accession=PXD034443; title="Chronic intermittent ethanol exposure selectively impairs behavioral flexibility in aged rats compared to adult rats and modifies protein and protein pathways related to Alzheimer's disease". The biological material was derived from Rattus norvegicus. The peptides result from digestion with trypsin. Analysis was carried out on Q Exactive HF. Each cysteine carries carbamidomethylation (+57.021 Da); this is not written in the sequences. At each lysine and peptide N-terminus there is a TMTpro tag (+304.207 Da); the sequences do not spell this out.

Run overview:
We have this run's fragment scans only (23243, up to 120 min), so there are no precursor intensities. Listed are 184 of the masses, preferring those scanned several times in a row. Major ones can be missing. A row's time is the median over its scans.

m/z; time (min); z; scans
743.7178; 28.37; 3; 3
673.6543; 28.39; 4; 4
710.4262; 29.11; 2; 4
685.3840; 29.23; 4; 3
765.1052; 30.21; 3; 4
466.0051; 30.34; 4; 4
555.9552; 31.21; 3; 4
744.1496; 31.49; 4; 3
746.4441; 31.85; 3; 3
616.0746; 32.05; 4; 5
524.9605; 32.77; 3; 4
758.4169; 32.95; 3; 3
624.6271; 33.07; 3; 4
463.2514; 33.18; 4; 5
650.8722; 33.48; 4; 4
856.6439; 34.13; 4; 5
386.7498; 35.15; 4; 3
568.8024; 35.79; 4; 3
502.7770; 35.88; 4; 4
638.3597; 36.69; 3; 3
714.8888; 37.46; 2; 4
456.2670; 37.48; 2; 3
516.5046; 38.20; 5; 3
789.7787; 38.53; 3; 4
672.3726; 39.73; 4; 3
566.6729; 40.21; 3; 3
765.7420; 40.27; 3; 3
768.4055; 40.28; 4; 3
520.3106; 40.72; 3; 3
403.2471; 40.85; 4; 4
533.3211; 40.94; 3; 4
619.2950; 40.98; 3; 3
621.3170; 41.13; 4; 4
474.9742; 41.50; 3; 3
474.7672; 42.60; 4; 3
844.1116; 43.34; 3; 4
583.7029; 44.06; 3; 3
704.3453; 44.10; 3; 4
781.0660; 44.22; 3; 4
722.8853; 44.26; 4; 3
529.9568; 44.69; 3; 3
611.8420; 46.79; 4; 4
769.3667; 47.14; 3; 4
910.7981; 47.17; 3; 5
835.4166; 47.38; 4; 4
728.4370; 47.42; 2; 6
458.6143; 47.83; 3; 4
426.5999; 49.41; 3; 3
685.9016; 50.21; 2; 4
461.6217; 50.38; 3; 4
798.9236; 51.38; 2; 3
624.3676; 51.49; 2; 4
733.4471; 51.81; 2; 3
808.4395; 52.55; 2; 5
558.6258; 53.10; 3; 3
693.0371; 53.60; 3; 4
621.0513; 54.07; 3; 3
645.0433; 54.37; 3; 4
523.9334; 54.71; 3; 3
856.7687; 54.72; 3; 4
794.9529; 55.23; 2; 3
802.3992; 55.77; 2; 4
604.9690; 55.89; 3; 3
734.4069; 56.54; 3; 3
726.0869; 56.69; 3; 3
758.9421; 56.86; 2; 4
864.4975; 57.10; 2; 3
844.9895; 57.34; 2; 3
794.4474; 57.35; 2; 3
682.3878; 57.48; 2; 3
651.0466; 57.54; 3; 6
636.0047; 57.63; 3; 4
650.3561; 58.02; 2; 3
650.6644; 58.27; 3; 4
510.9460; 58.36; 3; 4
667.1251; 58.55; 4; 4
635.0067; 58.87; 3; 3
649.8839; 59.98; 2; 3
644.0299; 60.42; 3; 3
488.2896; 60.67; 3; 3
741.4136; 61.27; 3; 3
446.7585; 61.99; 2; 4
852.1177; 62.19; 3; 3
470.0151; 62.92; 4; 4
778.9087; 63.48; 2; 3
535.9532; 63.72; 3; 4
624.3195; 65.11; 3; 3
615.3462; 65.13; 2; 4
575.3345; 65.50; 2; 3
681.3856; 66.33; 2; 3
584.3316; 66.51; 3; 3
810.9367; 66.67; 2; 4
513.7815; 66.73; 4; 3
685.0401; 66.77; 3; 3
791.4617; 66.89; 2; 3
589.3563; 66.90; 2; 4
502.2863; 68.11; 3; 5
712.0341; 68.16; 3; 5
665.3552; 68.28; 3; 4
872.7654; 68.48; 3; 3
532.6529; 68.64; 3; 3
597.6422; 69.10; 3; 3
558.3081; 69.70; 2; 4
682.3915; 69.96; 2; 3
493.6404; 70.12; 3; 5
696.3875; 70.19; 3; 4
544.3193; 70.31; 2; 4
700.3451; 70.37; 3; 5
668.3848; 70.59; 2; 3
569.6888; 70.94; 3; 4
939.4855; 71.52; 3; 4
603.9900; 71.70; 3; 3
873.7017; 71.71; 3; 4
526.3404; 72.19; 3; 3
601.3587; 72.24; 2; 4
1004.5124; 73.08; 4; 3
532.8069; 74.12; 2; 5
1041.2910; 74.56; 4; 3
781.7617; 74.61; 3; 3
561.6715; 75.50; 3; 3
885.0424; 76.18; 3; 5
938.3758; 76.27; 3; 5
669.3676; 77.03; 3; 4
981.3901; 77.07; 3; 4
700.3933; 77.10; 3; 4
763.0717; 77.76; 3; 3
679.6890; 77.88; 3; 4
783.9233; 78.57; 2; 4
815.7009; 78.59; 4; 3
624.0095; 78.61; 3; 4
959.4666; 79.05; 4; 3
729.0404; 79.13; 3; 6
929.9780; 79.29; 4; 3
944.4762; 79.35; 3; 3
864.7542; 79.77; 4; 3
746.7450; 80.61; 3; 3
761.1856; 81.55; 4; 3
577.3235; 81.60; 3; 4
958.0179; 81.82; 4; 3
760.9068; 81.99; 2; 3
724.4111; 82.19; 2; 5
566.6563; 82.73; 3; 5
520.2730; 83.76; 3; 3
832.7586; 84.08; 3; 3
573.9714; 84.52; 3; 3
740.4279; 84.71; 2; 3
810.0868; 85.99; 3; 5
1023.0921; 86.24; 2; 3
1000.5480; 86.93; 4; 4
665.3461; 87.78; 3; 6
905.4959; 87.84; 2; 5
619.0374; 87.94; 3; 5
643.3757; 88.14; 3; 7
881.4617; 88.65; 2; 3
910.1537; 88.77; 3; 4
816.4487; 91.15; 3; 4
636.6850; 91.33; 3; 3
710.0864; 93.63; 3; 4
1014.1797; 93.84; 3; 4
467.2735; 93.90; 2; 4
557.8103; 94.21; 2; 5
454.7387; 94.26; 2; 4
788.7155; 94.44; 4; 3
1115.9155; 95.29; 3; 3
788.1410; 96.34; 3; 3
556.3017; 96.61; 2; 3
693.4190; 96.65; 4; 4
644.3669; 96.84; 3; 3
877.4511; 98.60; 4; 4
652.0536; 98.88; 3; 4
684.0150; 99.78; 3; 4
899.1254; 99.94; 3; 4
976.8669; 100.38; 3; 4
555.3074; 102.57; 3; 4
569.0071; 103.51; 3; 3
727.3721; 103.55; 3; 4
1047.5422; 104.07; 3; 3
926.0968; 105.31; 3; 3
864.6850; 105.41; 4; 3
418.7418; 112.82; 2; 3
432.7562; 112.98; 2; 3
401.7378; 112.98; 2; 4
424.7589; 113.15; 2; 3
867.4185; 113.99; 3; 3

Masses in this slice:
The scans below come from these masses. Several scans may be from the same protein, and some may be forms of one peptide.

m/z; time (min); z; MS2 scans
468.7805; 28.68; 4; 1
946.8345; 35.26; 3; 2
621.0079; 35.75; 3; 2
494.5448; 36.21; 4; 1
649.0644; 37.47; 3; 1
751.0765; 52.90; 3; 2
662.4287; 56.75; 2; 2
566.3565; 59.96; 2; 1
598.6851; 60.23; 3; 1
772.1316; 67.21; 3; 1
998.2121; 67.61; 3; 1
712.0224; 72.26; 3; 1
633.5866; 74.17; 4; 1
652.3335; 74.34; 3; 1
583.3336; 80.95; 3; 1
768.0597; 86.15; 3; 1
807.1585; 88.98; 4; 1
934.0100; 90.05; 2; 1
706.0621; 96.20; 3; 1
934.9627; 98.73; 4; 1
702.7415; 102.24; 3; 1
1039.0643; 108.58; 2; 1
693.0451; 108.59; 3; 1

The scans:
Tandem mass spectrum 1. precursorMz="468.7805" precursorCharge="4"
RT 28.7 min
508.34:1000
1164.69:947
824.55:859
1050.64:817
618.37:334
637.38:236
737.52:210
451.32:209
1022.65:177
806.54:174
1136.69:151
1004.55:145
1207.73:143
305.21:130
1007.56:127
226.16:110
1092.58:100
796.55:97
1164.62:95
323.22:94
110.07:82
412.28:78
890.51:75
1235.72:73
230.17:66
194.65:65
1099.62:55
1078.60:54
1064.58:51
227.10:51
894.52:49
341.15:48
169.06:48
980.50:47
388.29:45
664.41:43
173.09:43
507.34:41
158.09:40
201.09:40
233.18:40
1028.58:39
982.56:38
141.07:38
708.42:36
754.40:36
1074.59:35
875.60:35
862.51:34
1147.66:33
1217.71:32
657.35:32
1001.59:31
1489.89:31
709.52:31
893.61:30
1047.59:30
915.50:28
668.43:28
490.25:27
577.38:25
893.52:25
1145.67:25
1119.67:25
Matched peaks:
451.32 → y1
226.16 → y1 2+
508.34 → y2
637.38 → y3
708.42 → y4
737.52 → b1
824.55 → b2
1050.64 → b4
1164.69 → b5
1235.72 → b6
618.37 → b6 2+
806.54 → b2-H2O
1147.66 → b5-NH3
1217.71 → b6-H2O
709.52 → a1
796.55 → a2
893.61 → a3
1022.65 → a4
1136.69 → a5
1207.73 → a6
173.09 → AE-CO internal
201.09 → AE internal
227.10 → PE internal
341.15 → PEN internal
305.21 → tag ion
Best hit: KSPENAEGK (0.99)
Source protein: High mobility group nucleosome-binding domain-containing protein 3 (Hmgn3, Q66H40)

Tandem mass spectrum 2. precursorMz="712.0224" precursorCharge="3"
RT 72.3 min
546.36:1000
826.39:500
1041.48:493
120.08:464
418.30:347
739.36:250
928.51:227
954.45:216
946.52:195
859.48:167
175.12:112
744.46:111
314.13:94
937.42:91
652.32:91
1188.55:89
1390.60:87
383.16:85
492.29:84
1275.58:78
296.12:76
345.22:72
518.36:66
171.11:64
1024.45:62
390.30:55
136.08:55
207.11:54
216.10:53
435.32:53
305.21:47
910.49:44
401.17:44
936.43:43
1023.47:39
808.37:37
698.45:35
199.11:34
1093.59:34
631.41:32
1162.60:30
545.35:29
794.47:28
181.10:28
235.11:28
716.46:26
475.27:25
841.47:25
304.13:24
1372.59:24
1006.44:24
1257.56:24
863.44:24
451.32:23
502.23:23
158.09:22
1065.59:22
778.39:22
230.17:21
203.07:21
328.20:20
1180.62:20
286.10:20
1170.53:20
Matched peaks:
175.12 → y1
345.22 → y3
492.29 → y4
652.32 → y5
739.36 → y6
826.39 → y7
954.45 → y8
1041.48 → y9
1188.55 → y10
1275.58 → y11
1390.60 → y12
418.30 → b1
546.36 → b2
744.46 → b4
859.48 → b5
946.52 → b6
1093.59 → b7
1180.62 → b8
158.09 → y1-NH3
328.20 → y3-NH3
475.27 → y4-NH3
808.37 → y7-H2O
936.43 → y8-H2O
937.42 → y8-NH3
1023.47 → y9-H2O
1024.45 → y9-NH3
1170.53 → y10-H2O
1257.56 → y11-H2O
1372.59 → y12-H2O
841.47 → b5-H2O
928.51 → b6-H2O
1162.60 → b8-H2O
390.30 → a1
518.36 → a2
716.46 → a4
1065.59 → a7
171.11 → GL internal
181.10 → PT-H2O internal
199.11 → PT internal
203.07 → DS internal
207.11 → SF-CO internal
216.10 → SQ internal
235.11 → SF internal
296.12 → PTD-H2O internal
314.13 → PTD internal
401.17 → PTDS internal
120.08 → F immonium
305.21 → tag ion
Best hit: LQPTDSFSQSSCFGLR (0.99)
Source protein: Phenazine biosynthesis-like domain-containing protein (Pbld, Q68G31)

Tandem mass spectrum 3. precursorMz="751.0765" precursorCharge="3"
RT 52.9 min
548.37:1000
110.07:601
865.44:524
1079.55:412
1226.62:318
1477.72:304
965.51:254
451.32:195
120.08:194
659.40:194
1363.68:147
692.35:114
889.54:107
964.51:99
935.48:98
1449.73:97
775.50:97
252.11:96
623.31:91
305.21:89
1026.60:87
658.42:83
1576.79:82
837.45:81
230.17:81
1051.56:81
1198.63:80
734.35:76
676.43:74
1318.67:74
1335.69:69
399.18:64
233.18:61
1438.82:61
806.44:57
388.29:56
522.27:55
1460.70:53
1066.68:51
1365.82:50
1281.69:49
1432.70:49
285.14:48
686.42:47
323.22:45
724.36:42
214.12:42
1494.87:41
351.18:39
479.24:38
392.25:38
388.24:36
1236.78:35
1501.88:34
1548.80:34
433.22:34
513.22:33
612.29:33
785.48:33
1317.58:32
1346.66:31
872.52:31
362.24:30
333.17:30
Matched peaks:
451.32 → y1
548.37 → y2
676.43 → y3
775.50 → y4
889.54 → y5
1026.60 → y6
362.24 → b1
522.27 → b2
623.31 → b3
865.44 → b5
964.51 → b6
658.42 → y3-H2O
659.40 → y3-NH3
872.52 → y5-NH3
806.44 → y11-NH3 2+
734.35 → b4-H2O
837.45 → a5
214.12 → VN internal
252.11 → HN internal
285.14 → FH internal
351.18 → HNV internal
399.18 → NFH internal
479.24 → HNVQ internal
513.22 → NFHN internal
110.07 → H immonium
120.08 → F immonium
305.21 → tag ion
Best hit: GCTEIVNFHNVQPK (0.99)
Source protein: Interleukin-1 receptor accessory protein (Il1rap, Q63621)

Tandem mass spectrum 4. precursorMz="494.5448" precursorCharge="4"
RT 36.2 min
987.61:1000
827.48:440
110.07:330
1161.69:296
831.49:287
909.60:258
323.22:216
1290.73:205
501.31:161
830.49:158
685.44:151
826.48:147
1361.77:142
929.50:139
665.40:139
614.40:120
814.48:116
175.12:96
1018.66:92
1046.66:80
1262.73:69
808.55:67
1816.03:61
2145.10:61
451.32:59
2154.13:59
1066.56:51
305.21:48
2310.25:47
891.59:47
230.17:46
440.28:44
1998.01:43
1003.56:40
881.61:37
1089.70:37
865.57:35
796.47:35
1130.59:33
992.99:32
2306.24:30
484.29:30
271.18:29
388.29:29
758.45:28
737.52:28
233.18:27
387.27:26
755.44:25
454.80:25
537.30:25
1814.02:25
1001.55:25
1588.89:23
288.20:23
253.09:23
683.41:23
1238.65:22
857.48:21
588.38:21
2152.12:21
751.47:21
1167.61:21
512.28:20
Matched peaks:
175.12 → y1
288.20 → y2
387.27 → y3
501.31 → y4
614.40 → y5
685.44 → y6
814.48 → y7
929.50 → y8
1066.56 → y9
1167.61 → y10
1238.65 → y11
737.52 → b1
808.55 → b2
909.60 → b3
1046.66 → b4
1161.69 → b5
1290.73 → b6
1361.77 → b7
1588.89 → b9
271.18 → y2-NH3
484.29 → y4-NH3
796.47 → y7-H2O
891.59 → b3-H2O
881.61 → a3
1018.66 → a4
1262.73 → a6
253.09 → HD internal
110.07 → H immonium
305.21 → tag ion
Best hit: KATHDEAINVLR (0.99)
Source protein: Multiple PDZ domain protein (Mpdz, O55164)

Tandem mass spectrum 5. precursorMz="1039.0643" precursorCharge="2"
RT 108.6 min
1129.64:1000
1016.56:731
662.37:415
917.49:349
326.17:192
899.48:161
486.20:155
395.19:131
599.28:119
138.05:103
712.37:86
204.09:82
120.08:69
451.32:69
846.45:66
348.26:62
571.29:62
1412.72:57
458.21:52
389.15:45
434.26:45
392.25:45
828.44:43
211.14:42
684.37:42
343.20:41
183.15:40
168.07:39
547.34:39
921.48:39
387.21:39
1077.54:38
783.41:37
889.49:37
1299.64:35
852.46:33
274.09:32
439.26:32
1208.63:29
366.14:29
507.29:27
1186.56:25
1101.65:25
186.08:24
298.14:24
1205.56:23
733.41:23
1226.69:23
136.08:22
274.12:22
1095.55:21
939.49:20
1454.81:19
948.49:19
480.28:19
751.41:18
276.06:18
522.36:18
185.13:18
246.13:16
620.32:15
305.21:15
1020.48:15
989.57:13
Matched peaks:
948.49 → y8
434.26 → b1
547.34 → b2
662.37 → b3
846.45 → b5
917.49 → b6
1016.56 → b7
1129.64 → b8
1226.69 → b9
1454.81 → b11
828.44 → b5-H2O
899.48 → b6-H2O
889.49 → a6
1101.65 → a8
183.15 → LP-CO internal
185.13 → LA internal
211.14 → LP internal
246.13 → CL-CO internal
274.12 → CL internal
276.06 → DC internal
326.17 → LDP internal
387.21 → CLL internal
389.15 → LDC internal
439.26 → LPLD internal
486.20 → PLDC internal
599.28 → PLDCL internal
712.37 → PLDCLL internal
120.08 → F immonium
305.21 → tag ion
Best hit: ELDPSAVLPLDCLLAF (0.99)
Source protein: Cell cycle and apoptosis regulator 2 (Ccar2, F1LM55)

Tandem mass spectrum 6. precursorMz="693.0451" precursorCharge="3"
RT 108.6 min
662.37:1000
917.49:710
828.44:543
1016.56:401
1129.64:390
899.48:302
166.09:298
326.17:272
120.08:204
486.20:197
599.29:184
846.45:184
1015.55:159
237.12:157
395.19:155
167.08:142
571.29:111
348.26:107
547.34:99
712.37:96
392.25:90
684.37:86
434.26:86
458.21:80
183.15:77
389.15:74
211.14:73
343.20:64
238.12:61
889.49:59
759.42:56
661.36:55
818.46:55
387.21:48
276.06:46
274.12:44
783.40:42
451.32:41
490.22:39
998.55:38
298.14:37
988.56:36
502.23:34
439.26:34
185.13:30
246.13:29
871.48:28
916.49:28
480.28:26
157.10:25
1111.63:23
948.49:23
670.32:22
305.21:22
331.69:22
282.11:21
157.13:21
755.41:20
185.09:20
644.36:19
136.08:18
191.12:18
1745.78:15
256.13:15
Same neutral mass as scan 5, at another charge and at about the same time. The peaks in common include scan 5's b1, b2, b3, b5, b6, b7, b8 and y8.
Matched peaks:
166.09 → y1
237.12 → y2
948.49 → y8
434.26 → b1
547.34 → b2
662.37 → b3
759.42 → b4
846.45 → b5
917.49 → b6
1016.56 → b7
1129.64 → b8
644.36 → b3-H2O
828.44 → b5-H2O
899.48 → b6-H2O
998.55 → b7-H2O
1111.63 → b8-H2O
818.46 → a5
889.49 → a6
988.56 → a7
157.10 → PS-CO internal
157.13 → LA-CO internal
167.08 → PS-H2O internal
183.15 → LP-CO internal
185.09 → PS internal
185.13 → LA internal
211.14 → LP internal
238.12 → PSA-H2O internal
246.13 → CL-CO internal
256.13 → PSA internal
274.12 → CL internal
276.06 → DC internal
326.17 → LDP internal
387.21 → CLL internal
389.15 → LDC internal
439.26 → LPLD internal
486.20 → PLDC internal
502.23 → LDCL internal
599.29 → PLDCL internal
712.37 → PLDCLL internal
120.08 → F immonium
305.21 → tag ion
Best hit: ELDPSAVLPLDCLLAF (0.99)
Source protein: Cell cycle and apoptosis regulator 2 (Ccar2, F1LM55)

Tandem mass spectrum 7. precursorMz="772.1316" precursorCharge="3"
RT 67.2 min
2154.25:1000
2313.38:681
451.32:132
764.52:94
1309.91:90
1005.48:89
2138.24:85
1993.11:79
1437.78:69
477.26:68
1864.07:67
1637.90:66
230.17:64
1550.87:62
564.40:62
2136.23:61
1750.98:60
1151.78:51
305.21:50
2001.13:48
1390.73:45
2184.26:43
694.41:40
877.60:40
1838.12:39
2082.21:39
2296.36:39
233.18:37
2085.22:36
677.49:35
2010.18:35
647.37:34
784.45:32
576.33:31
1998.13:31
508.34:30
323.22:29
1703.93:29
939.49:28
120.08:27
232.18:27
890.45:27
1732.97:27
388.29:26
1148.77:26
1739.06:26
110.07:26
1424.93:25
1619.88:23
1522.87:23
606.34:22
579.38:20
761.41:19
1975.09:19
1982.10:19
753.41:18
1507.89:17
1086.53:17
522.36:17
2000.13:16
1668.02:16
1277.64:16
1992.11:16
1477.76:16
Matched peaks:
451.32 → y1
564.40 → y2
677.49 → y3
764.52 → y4
877.60 → y5
1309.91 → y6
1424.93 → y7
1668.02 → y9
1739.06 → y10
1838.12 → y11
477.26 → b2
576.33 → b3
647.37 → b4
761.41 → b5
890.45 → b6
1005.48 → b7
1437.78 → b8
1550.87 → b9
1637.90 → b10
1750.98 → b11
1864.07 → b12
1619.88 → b10-H2O
1732.97 → b11-H2O
1522.87 → a9
305.21 → tag ion
Best hit: GDVANEDKLSLLK (0.99)
Source protein: Multiple PDZ domain protein (Mpdz, O55164)
Another precursor seems to contribute: VSDFGQM(+15.99)ASGMSVDAGK, charge 3, m/z 771.06; its peaks: y2 508.34, y3 579.38, b3 606.34, y4 694.41, b4 753.41

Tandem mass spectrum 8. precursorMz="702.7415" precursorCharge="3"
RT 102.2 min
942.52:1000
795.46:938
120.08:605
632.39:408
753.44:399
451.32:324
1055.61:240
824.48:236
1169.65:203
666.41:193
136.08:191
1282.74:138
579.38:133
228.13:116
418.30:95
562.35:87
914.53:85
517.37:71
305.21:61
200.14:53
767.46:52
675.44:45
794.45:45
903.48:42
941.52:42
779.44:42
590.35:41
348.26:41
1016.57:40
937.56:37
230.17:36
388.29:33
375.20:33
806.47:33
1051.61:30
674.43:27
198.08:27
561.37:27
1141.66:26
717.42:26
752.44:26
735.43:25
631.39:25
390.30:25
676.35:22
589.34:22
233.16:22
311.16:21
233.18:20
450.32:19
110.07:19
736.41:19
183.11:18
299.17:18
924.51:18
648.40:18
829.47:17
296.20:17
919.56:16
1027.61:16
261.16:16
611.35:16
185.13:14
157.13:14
Matched peaks:
451.32 → y1
579.38 → y2
666.41 → y3
753.44 → y4
824.48 → y5
937.56 → y6
1051.61 → y7
418.30 → b1
517.37 → b2
632.39 → b3
795.46 → b4
942.52 → b5
1055.61 → b6
1169.65 → b7
1282.74 → b8
561.37 → y2-H2O
562.35 → y2-NH3
648.40 → y3-H2O
735.43 → y4-H2O
736.41 → y4-NH3
806.47 → y5-H2O
919.56 → y6-H2O
924.51 → b5-H2O
390.30 → a1
767.46 → a4
914.53 → a5
1027.61 → a6
1141.66 → a7
157.13 → LA-CO internal
185.13 → LA internal
200.14 → LN-CO internal
228.13 → LN internal
233.16 → FL-CO internal
261.16 → FL internal
299.17 → NLA internal
375.20 → FLN internal
120.08 → F immonium
136.08 → Y immonium
305.21 → tag ion
Best hit: LVDYFLNLASSQK (0.99)
Source protein: Alpha-mannosidase (Man2b1, F7FG85)

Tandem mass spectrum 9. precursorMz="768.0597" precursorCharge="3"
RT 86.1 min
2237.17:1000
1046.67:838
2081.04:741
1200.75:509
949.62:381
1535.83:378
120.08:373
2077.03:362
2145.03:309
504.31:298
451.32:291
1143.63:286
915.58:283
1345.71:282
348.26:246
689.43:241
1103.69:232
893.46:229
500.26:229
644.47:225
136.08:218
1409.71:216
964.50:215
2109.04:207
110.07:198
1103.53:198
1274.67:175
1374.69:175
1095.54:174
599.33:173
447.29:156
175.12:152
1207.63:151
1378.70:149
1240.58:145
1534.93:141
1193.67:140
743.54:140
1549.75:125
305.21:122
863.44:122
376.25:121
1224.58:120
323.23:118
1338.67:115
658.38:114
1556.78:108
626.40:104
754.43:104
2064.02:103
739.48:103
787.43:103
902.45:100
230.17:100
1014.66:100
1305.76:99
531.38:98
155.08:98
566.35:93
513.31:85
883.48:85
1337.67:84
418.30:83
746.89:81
Matched peaks:
175.12 → y1
500.26 → y5
599.33 → y6
893.46 → y8
964.50 → y9
1095.54 → y10
1224.58 → y11
1337.67 → y12
689.43 → b3
1207.63 → b7
1338.67 → b8
1409.71 → b9
1556.78 → b10
1549.75 → y14-CH4SO
1143.63 → b7-CH4SO
1274.67 → b8-CH4SO
1345.71 → b9-CH4SO
120.08 → F immonium
305.21 → tag ion
Best hit: RLDM(+15.99)ELEMAFFVGPGNR (0.99)
Source protein: Fumarylacetoacetase (Fah, P25093)

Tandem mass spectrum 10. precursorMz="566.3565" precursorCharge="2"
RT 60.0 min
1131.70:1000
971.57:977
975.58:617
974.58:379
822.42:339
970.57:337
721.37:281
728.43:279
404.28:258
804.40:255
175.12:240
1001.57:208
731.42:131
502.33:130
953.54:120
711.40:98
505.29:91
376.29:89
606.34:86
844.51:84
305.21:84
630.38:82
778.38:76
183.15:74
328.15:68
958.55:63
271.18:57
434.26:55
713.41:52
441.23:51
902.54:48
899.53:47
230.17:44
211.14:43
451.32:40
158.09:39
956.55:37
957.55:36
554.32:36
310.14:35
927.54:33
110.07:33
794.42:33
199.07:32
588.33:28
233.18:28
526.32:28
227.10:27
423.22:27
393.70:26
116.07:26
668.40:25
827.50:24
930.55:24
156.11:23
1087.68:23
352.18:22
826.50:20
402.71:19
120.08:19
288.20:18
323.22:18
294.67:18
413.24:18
Matched peaks:
175.12 → y1
288.20 → y2
502.33 → y4
728.43 → y6
404.28 → b1
630.38 → b3
731.42 → b4
844.51 → b5
158.09 → y1-NH3
271.18 → y2-NH3
711.40 → y6-NH3
713.41 → b4-H2O
826.50 → b5-H2O
376.29 → a1
1131.70 → prec
310.14 → PET-H2O internal
328.15 → PET internal
441.23 → PETL internal
554.32 → PETLL internal
305.21 → tag ion
Best hit: VPETLLR (0.99)
Source protein: GTP-binding protein REM 2 (Rem2, Q9WTY2)

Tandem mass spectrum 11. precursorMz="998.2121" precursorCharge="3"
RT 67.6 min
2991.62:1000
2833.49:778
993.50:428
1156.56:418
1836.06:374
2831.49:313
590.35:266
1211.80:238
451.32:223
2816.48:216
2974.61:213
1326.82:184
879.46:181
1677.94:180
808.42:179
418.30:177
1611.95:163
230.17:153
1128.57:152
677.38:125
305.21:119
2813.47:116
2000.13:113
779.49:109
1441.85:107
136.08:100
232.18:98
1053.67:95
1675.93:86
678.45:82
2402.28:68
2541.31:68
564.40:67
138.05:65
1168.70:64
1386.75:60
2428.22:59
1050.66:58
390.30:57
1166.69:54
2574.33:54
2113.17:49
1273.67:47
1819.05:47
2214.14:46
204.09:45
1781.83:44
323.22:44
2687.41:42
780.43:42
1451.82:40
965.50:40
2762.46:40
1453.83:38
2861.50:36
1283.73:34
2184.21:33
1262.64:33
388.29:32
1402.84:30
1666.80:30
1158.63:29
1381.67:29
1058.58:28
Matched peaks:
451.32 → y1
564.40 → y2
678.45 → y3
779.49 → y4
1211.80 → y5
1326.82 → y6
1441.85 → y7
1611.95 → y9
2000.13 → y12
1158.63 → y15 2+
418.30 → b1
590.35 → b3
677.38 → b4
808.42 → b5
879.46 → b6
993.50 → b7
1156.56 → b8
1381.67 → b10
1666.80 → b13
1781.83 → b14
2214.14 → b15
1819.05 → y11-H2O
390.30 → a1
780.43 → a5
965.50 → a7
1128.57 → a8
136.08 → Y immonium
305.21 → tag ion
Best hit: LGDSMANYPQGLDDKTNIK (0.99)
Source protein: Neuritin (Nrn1, O08957)

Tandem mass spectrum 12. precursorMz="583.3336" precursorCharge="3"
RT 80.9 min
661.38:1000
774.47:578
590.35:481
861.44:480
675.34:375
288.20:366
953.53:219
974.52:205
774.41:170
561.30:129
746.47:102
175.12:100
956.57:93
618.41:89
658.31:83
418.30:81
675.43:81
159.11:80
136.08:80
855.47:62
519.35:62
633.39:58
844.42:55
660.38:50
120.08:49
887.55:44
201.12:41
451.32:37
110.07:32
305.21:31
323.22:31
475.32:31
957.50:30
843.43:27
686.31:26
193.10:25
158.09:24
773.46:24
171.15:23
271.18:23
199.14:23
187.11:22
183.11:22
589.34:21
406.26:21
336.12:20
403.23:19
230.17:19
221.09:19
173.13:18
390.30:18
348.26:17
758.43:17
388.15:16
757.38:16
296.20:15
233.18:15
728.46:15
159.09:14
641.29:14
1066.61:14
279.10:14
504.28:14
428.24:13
Matched peaks:
175.12 → y1
288.20 → y2
403.23 → y3
504.28 → y4
561.30 → y5
675.34 → y6
774.41 → y7
861.44 → y8
974.52 → y9
418.30 → b1
475.32 → b2
590.35 → b3
661.38 → b4
774.47 → b5
887.55 → b6
158.09 → y1-NH3
271.18 → y2-NH3
658.31 → y6-NH3
757.38 → y7-NH3
843.43 → y8-H2O
844.42 → y8-NH3
957.50 → y9-NH3
956.57 → b7-H2O
390.30 → a1
633.39 → a4
746.47 → a5
159.11 → SV-CO internal
173.13 → LS-CO internal
183.11 → LS-H2O internal
187.11 → SV internal
201.12 → LS internal
388.15 → NGTD internal
305.21 → tag ion
Best hit: LGDAILSVNGTDLR (0.99)
Source protein: Beta-2-syntrophin (Sntb2, D3ZMX6)

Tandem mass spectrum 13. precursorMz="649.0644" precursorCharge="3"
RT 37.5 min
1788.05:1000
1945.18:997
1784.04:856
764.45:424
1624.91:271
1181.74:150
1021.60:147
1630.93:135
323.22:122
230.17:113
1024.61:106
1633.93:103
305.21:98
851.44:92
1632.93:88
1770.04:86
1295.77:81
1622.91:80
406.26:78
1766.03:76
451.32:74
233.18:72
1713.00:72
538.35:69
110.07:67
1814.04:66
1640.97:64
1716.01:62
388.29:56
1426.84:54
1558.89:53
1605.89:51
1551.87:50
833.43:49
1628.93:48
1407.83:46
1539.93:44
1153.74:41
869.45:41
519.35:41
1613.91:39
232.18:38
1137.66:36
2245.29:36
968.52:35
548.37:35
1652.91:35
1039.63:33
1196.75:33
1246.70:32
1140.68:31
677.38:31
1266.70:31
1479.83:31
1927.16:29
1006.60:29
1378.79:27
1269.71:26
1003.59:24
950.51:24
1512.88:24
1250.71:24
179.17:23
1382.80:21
Matched peaks:
451.32 → y1
538.35 → y2
764.45 → y4
1196.75 → y5
1426.84 → y7
1539.93 → y8
406.26 → b1
519.35 → b2
1181.74 → b5
1407.83 → b7
1153.74 → a5
1945.18 → prec
305.21 → tag ion
Best hit: TIETKPESK (0.90)
Source protein: E3 ubiquitin-protein ligase UBR5 (Ubr5, Q62671)

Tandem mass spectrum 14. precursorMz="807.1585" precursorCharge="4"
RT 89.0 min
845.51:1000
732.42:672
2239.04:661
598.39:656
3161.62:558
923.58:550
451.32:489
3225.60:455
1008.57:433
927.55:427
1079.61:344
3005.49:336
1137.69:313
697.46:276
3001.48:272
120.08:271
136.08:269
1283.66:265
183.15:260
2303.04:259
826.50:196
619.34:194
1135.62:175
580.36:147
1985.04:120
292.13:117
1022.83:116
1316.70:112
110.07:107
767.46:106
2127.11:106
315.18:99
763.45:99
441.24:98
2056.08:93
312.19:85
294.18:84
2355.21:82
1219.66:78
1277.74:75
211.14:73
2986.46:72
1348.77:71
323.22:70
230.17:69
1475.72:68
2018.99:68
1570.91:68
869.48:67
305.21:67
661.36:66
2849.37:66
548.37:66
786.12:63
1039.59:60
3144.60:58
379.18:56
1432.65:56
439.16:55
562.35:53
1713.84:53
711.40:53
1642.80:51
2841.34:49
Matched peaks: nothing assigned
Best hit: unidentified

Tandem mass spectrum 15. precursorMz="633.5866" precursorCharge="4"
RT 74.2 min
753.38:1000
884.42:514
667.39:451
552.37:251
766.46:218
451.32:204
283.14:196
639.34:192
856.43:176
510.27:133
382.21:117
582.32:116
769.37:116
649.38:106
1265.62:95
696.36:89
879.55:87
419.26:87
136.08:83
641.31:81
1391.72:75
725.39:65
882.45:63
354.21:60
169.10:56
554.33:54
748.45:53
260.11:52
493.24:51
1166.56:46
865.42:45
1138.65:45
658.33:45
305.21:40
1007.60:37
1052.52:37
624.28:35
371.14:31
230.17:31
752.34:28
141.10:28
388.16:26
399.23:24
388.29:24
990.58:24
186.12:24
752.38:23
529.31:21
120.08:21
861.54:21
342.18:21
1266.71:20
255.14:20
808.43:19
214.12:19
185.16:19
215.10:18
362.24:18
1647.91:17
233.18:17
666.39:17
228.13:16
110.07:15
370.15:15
Matched peaks:
451.32 → y1
552.37 → y2
667.39 → y3
766.46 → y4
879.55 → y5
1007.60 → y6
1138.65 → y7
1266.71 → y8
1647.91 → y12
362.24 → b1
419.26 → b2
582.32 → b3
639.34 → b4
696.36 → b5
753.38 → b6
884.42 → b7
1052.52 → b9
1166.56 → b10
1265.62 → b11
649.38 → y3-H2O
748.45 → y4-H2O
861.54 → y5-H2O
990.58 → y6-NH3
554.33 → a3
725.39 → a6
856.43 → a7
141.10 → PA-CO internal
169.10 → PA internal
186.12 → NV-CO internal
214.12 → NV internal
215.10 → VD internal
228.13 → VQ internal
260.11 → QM internal
283.14 → PAN internal
342.18 → NVQ internal
382.21 → PANV internal
388.16 → QMQ internal
510.27 → PANVQ internal
641.31 → PANVQM internal
136.08 → Y immonium
305.21 → tag ion
Best hit: GGYGGGMPANVQMQLVDTK (0.99)
Source protein: CDC42 small effector protein 2 (Cdc42se2, A1L1K4)

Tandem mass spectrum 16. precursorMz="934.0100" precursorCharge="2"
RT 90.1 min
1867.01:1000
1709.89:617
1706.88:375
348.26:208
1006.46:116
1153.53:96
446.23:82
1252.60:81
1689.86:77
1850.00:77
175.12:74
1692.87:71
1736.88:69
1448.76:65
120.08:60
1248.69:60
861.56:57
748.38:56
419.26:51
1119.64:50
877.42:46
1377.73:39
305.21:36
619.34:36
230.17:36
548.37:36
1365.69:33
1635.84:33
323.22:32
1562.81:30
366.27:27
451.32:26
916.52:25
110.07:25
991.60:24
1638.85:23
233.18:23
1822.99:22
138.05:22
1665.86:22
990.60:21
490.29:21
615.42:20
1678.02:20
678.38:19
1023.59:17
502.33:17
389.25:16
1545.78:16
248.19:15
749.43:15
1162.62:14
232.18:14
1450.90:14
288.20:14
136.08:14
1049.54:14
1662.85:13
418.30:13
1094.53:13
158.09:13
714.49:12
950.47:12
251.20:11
Matched peaks:
175.12 → y1
288.20 → y2
389.25 → y3
502.33 → y4
615.42 → y5
714.49 → y6
861.56 → y7
990.60 → y8
1119.64 → y9
1248.69 → y10
1377.73 → y11
1448.76 → y12
419.26 → b1
490.29 → b2
619.34 → b3
748.38 → b4
877.42 → b5
1006.46 → b6
1153.53 → b7
1252.60 → b8
1365.69 → b9
158.09 → y1-NH3
1867.01 → prec
120.08 → F immonium
305.21 → tag ion
991.60 → y8 iso1
Best hit: NAEEEEFVLLTLR (0.99)
Source protein: Interleukin-1 receptor accessory protein (Il1rap, Q63621)

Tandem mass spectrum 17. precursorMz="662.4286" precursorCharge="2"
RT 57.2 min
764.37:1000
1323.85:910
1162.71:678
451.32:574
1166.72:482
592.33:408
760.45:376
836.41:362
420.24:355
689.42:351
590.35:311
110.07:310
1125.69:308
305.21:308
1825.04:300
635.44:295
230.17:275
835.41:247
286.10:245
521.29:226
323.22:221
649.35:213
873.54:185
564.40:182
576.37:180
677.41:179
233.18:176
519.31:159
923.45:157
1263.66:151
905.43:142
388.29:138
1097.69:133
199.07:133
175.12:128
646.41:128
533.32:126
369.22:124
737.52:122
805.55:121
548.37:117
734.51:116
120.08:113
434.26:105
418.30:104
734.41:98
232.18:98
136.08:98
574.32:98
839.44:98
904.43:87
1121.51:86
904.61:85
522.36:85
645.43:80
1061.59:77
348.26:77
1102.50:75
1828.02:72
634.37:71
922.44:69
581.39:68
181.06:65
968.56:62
Matched peaks:
451.32 → y1
564.40 → y2
635.44 → y3
734.51 → y4
805.55 → y5
904.61 → y6
420.24 → b1
519.31 → b2
590.35 → b3
689.42 → b4
760.45 → b5
873.54 → b6
1323.85 → prec
305.21 → tag ion
Best hit: DVAVAIK (0.99)
Source protein: Ephrin type-A receptor 7 (Epha7, P54759)

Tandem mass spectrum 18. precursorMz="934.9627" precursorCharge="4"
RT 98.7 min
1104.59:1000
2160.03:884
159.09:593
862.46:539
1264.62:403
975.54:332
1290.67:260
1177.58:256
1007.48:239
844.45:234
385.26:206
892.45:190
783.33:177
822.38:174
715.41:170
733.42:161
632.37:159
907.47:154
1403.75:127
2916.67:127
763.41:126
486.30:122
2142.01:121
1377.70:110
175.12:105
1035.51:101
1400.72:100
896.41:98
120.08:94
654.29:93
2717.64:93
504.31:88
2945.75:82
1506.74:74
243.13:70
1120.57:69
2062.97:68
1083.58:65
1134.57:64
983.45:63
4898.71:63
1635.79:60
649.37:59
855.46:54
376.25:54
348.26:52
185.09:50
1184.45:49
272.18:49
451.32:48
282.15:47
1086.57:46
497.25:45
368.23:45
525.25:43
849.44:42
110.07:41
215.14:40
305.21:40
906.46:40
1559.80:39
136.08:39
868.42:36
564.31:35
Matched peaks:
175.12 → y1
385.26 → y3
486.30 → y4
649.37 → y5
763.41 → y6
892.45 → y7
1007.48 → y8
1120.57 → y9
1177.58 → y10
1264.62 → y11
1377.70 → y12
1506.74 → y13
1635.79 → y14
2062.97 → y18
2160.03 → y19
376.25 → b1
504.31 → b2
632.37 → b3
733.42 → b4
862.46 → b5
975.54 → b6
1104.59 → b7
1290.67 → b8
1403.75 → b9
368.23 → y3-NH3
2142.01 → y19-H2O
715.41 → b4-H2O
844.45 → b5-H2O
1086.57 → b7-H2O
1559.80 → b11-H2O
348.26 → a1
185.09 → SP internal
215.14 → EL-CO internal
243.13 → EL internal
282.15 → SPP internal
525.25 → PPSGW internal
654.29 → PPSGWE internal
136.08 → Y immonium
159.09 → W immonium
305.21 → tag ion
Best hit: AQQTELEWISSPPSGWEEISGLDENYTPIR (0.99)
Source protein: Ephrin type-A receptor 7 (Epha7, P54759)

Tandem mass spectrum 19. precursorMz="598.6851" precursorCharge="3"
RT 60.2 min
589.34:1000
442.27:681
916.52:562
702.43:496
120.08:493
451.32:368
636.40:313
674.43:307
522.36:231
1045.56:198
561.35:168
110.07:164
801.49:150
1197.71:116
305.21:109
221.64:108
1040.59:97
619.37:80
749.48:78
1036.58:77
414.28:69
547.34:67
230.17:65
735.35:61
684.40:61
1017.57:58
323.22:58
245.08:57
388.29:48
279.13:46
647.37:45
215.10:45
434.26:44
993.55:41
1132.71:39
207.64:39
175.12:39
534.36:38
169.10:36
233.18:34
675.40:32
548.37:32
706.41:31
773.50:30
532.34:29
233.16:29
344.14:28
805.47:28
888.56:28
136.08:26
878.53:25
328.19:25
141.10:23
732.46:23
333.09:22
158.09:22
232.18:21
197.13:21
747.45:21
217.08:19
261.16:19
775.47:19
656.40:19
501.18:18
Matched peaks:
451.32 → y1
522.36 → y2
636.40 → y3
749.48 → y4
878.53 → y5
993.55 → y6
442.27 → b1
221.64 → b1 2+
589.34 → b2
702.43 → b3
801.49 → b4
916.52 → b5
1045.56 → b6
619.37 → y3-NH3
732.46 → y4-NH3
414.28 → a1
561.35 → a2
674.43 → a3
773.50 → a4
1017.57 → a6
215.10 → VD internal
217.08 → DE-CO internal
233.16 → FI-CO internal
245.08 → DE internal
261.16 → FI internal
328.19 → IVD internal
344.14 → VDE internal
110.07 → H immonium
120.08 → F immonium
305.21 → tag ion
Best hit: HFIVDELNAK (0.99)
Source protein: Beta-soluble NSF attachment protein (Napb, P85969)

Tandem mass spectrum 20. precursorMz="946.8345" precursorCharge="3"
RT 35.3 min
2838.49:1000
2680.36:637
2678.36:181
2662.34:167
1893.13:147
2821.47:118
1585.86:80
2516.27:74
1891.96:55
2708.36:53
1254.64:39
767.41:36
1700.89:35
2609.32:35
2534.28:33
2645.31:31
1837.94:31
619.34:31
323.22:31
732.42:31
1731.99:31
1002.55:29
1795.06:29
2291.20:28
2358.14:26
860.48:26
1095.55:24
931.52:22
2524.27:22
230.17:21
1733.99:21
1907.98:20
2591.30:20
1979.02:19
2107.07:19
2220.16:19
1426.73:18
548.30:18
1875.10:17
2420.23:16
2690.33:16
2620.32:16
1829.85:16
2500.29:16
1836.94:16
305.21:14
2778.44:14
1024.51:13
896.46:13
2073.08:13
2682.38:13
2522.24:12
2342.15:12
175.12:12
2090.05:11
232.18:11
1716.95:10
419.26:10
Matched peaks: nothing assigned
Best hit: unassigned

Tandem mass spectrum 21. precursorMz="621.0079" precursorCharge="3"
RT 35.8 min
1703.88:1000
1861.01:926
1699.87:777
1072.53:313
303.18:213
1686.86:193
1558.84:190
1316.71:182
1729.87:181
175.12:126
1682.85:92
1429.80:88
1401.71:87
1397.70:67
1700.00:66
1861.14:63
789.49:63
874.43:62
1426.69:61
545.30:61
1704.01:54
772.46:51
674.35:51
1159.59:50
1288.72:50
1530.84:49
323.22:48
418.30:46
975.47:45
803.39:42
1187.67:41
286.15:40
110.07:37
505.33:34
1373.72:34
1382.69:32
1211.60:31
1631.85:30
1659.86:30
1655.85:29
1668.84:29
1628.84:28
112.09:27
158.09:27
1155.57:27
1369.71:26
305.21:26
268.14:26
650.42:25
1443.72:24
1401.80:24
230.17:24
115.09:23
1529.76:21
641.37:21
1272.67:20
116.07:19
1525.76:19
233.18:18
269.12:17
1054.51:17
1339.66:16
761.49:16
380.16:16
Matched peaks:
175.12 → y1
303.18 → y2
545.30 → y4
674.35 → y5
803.39 → y6
874.43 → y7
975.47 → y8
1072.53 → y9
1443.72 → y12
418.30 → b1
505.33 → b2
789.49 → b4
1187.67 → b8
1316.71 → b9
1429.80 → b10
1558.84 → b11
158.09 → y1-NH3
286.15 → y2-NH3
1054.51 → y9-H2O
1211.60 → y10-NH3
1339.66 → y11-NH3
1426.69 → y12-NH3
772.46 → b4-NH3
761.49 → a4
1288.72 → a9
1401.80 → a10
1530.84 → a11
1861.01 → prec
112.09 → R-NH3 immonium
305.21 → tag ion
Best hit: LSQRPTAEELEQR (0.99)
Source protein: Phosphatase and actin regulator 1 (Phactr1, P62024)

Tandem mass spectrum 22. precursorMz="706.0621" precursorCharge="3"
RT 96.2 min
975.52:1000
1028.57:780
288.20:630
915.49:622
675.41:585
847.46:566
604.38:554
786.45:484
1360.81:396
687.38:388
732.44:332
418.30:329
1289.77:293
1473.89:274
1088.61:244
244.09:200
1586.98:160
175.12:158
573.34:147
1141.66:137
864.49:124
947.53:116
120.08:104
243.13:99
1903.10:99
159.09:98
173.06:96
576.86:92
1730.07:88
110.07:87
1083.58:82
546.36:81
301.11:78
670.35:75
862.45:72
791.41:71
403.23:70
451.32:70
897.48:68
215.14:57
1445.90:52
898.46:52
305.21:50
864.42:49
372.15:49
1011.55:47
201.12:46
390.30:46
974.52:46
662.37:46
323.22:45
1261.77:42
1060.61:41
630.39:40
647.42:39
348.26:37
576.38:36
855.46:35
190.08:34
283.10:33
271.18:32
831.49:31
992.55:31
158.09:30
Matched peaks:
175.12 → y1
288.20 → y2
403.23 → y3
573.34 → y5
687.38 → y6
786.45 → y7
915.49 → y8
1028.57 → y9
1141.66 → y10
418.30 → b1
604.38 → b2
675.41 → b3
732.44 → b4
847.46 → b5
975.52 → b6
1088.61 → b7
158.09 → y1-NH3
271.18 → y2-NH3
670.35 → y6-NH3
897.48 → y8-H2O
898.46 → y8-NH3
1011.55 → y9-NH3
390.30 → a1
576.38 → a2
647.42 → a3
947.53 → a6
1060.61 → a7
173.06 → GD internal
215.14 → LE-CO internal
243.13 → LE internal
244.09 → DQ internal
301.11 → GDQ internal
372.15 → AGDQ internal
159.09 → W immonium
305.21 → tag ion
Best hit: LWAGDQILEVNGIDLR (0.99)
Source protein: Multiple PDZ domain protein (Mpdz, O55164)

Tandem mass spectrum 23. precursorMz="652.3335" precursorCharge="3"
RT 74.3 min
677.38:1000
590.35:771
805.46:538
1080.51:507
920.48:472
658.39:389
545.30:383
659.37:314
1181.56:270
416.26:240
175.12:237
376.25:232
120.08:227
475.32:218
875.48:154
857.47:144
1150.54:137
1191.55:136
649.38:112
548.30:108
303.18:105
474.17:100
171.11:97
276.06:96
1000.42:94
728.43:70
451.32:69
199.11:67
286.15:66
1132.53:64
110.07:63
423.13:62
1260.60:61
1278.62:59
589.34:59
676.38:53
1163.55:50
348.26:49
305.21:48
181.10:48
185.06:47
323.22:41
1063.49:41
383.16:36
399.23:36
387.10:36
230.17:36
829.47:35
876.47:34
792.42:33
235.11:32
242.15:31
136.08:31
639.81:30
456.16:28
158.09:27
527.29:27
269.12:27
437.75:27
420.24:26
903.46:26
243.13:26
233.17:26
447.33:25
Matched peaks:
175.12 → y1
303.18 → y2
416.26 → y3
545.30 → y4
658.39 → y5
805.46 → y6
920.48 → y7
1080.51 → y8
1181.56 → y9
1278.62 → y10
639.81 → y10 2+
376.25 → b1
475.32 → b2
590.35 → b3
677.38 → b4
875.48 → b6
1150.54 → b8
158.09 → y1-NH3
286.15 → y2-NH3
399.23 → y3-NH3
527.29 → y4-H2O
903.46 → y7-NH3
1063.49 → y8-NH3
1163.55 → y9-H2O
1260.60 → y10-H2O
659.37 → b4-H2O
857.47 → b6-H2O
1132.53 → b8-H2O
348.26 → a1
447.33 → a2
649.38 → a4
171.11 → PT-CO internal
181.10 → PT-H2O internal
199.11 → PT internal
242.15 → LQ internal
243.13 → LE internal
276.06 → CD internal
423.13 → CDF internal
474.17 → PTCD internal
120.08 → F immonium
305.21 → tag ion
Best hit: AVDSPTCDFLELQR (0.99)
Source protein: Cell cycle and apoptosis regulator 2 (Ccar2, F1LM55)

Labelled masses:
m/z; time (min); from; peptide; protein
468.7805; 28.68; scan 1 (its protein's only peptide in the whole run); KSPENAEGK; Hmgn3 (rests on one peptide)
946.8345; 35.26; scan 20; unlabelled; -
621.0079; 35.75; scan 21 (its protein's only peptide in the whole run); LSQRPTAEELEQR; Phactr1 (rests on one peptide)
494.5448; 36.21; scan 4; KATHDEAINVLR; Mpdz
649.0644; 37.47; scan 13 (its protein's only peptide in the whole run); TIETKPESK; Ubr5 (rests on one peptide)
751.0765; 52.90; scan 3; GCTEIVNFHNVQPK; Il1rap
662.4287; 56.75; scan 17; DVAVAIK; Epha7
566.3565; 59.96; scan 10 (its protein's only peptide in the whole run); VPETLLR; Rem2 (rests on one peptide)
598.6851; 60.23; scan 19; HFIVDELNAK; Napb
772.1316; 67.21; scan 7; GDVANEDKLSLLK; Mpdz
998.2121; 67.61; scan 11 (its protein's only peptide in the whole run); LGDSMANYPQGLDDKTNIK; Nrn1 (rests on one peptide)
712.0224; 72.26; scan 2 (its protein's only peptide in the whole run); LQPTDSFSQSSCFGLR; Pbld (rests on one peptide)
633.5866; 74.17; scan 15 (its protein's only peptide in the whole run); GGYGGGMPANVQMQLVDTK; Cdc42se2 (rests on one peptide)
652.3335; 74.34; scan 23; AVDSPTCDFLELQR; Ccar2
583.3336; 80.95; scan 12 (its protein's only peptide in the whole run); LGDAILSVNGTDLR; Sntb2 (rests on one peptide)
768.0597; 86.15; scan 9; RLDM(+15.99)ELEMAFFVGPGNR; Fah
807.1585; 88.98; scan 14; unlabelled; -
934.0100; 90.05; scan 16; NAEEEEFVLLTLR; Il1rap
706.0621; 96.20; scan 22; LWAGDQILEVNGIDLR; Mpdz
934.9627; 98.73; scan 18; AQQTELEWISSPPSGWEEISGLDENYTPIR; Epha7
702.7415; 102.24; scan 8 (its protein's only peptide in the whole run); LVDYFLNLASSQK; Man2b1 (rests on one peptide)
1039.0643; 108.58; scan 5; ELDPSAVLPLDCLLAF; Ccar2
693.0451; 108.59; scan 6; ELDPSAVLPLDCLLAF; Ccar2

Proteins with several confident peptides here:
- Scans 3 and 16: 2 peptides of Interleukin-1 receptor accessory protein (Il1rap, Q63621). These scans cover residues 180-193 and 414-426 of its 570 residues.
- Scans 4, 7 and 22: 3 peptides of Multiple PDZ domain protein (Mpdz, O55164). These scans cover residues 25-37 and 1655-1682 of its 2054 residues.
- Scans 5, 6 and 23: 2 peptides of Cell cycle and apoptosis regulator 2 (Ccar2, F1LM55). These scans cover residues 232-245 and 693-708 of its 922 residues.
- Scans 17 and 18: 2 peptides of Ephrin type-A receptor 7 (Epha7, P54759). These scans cover residues 40-69 and 659-665 of its 998 residues.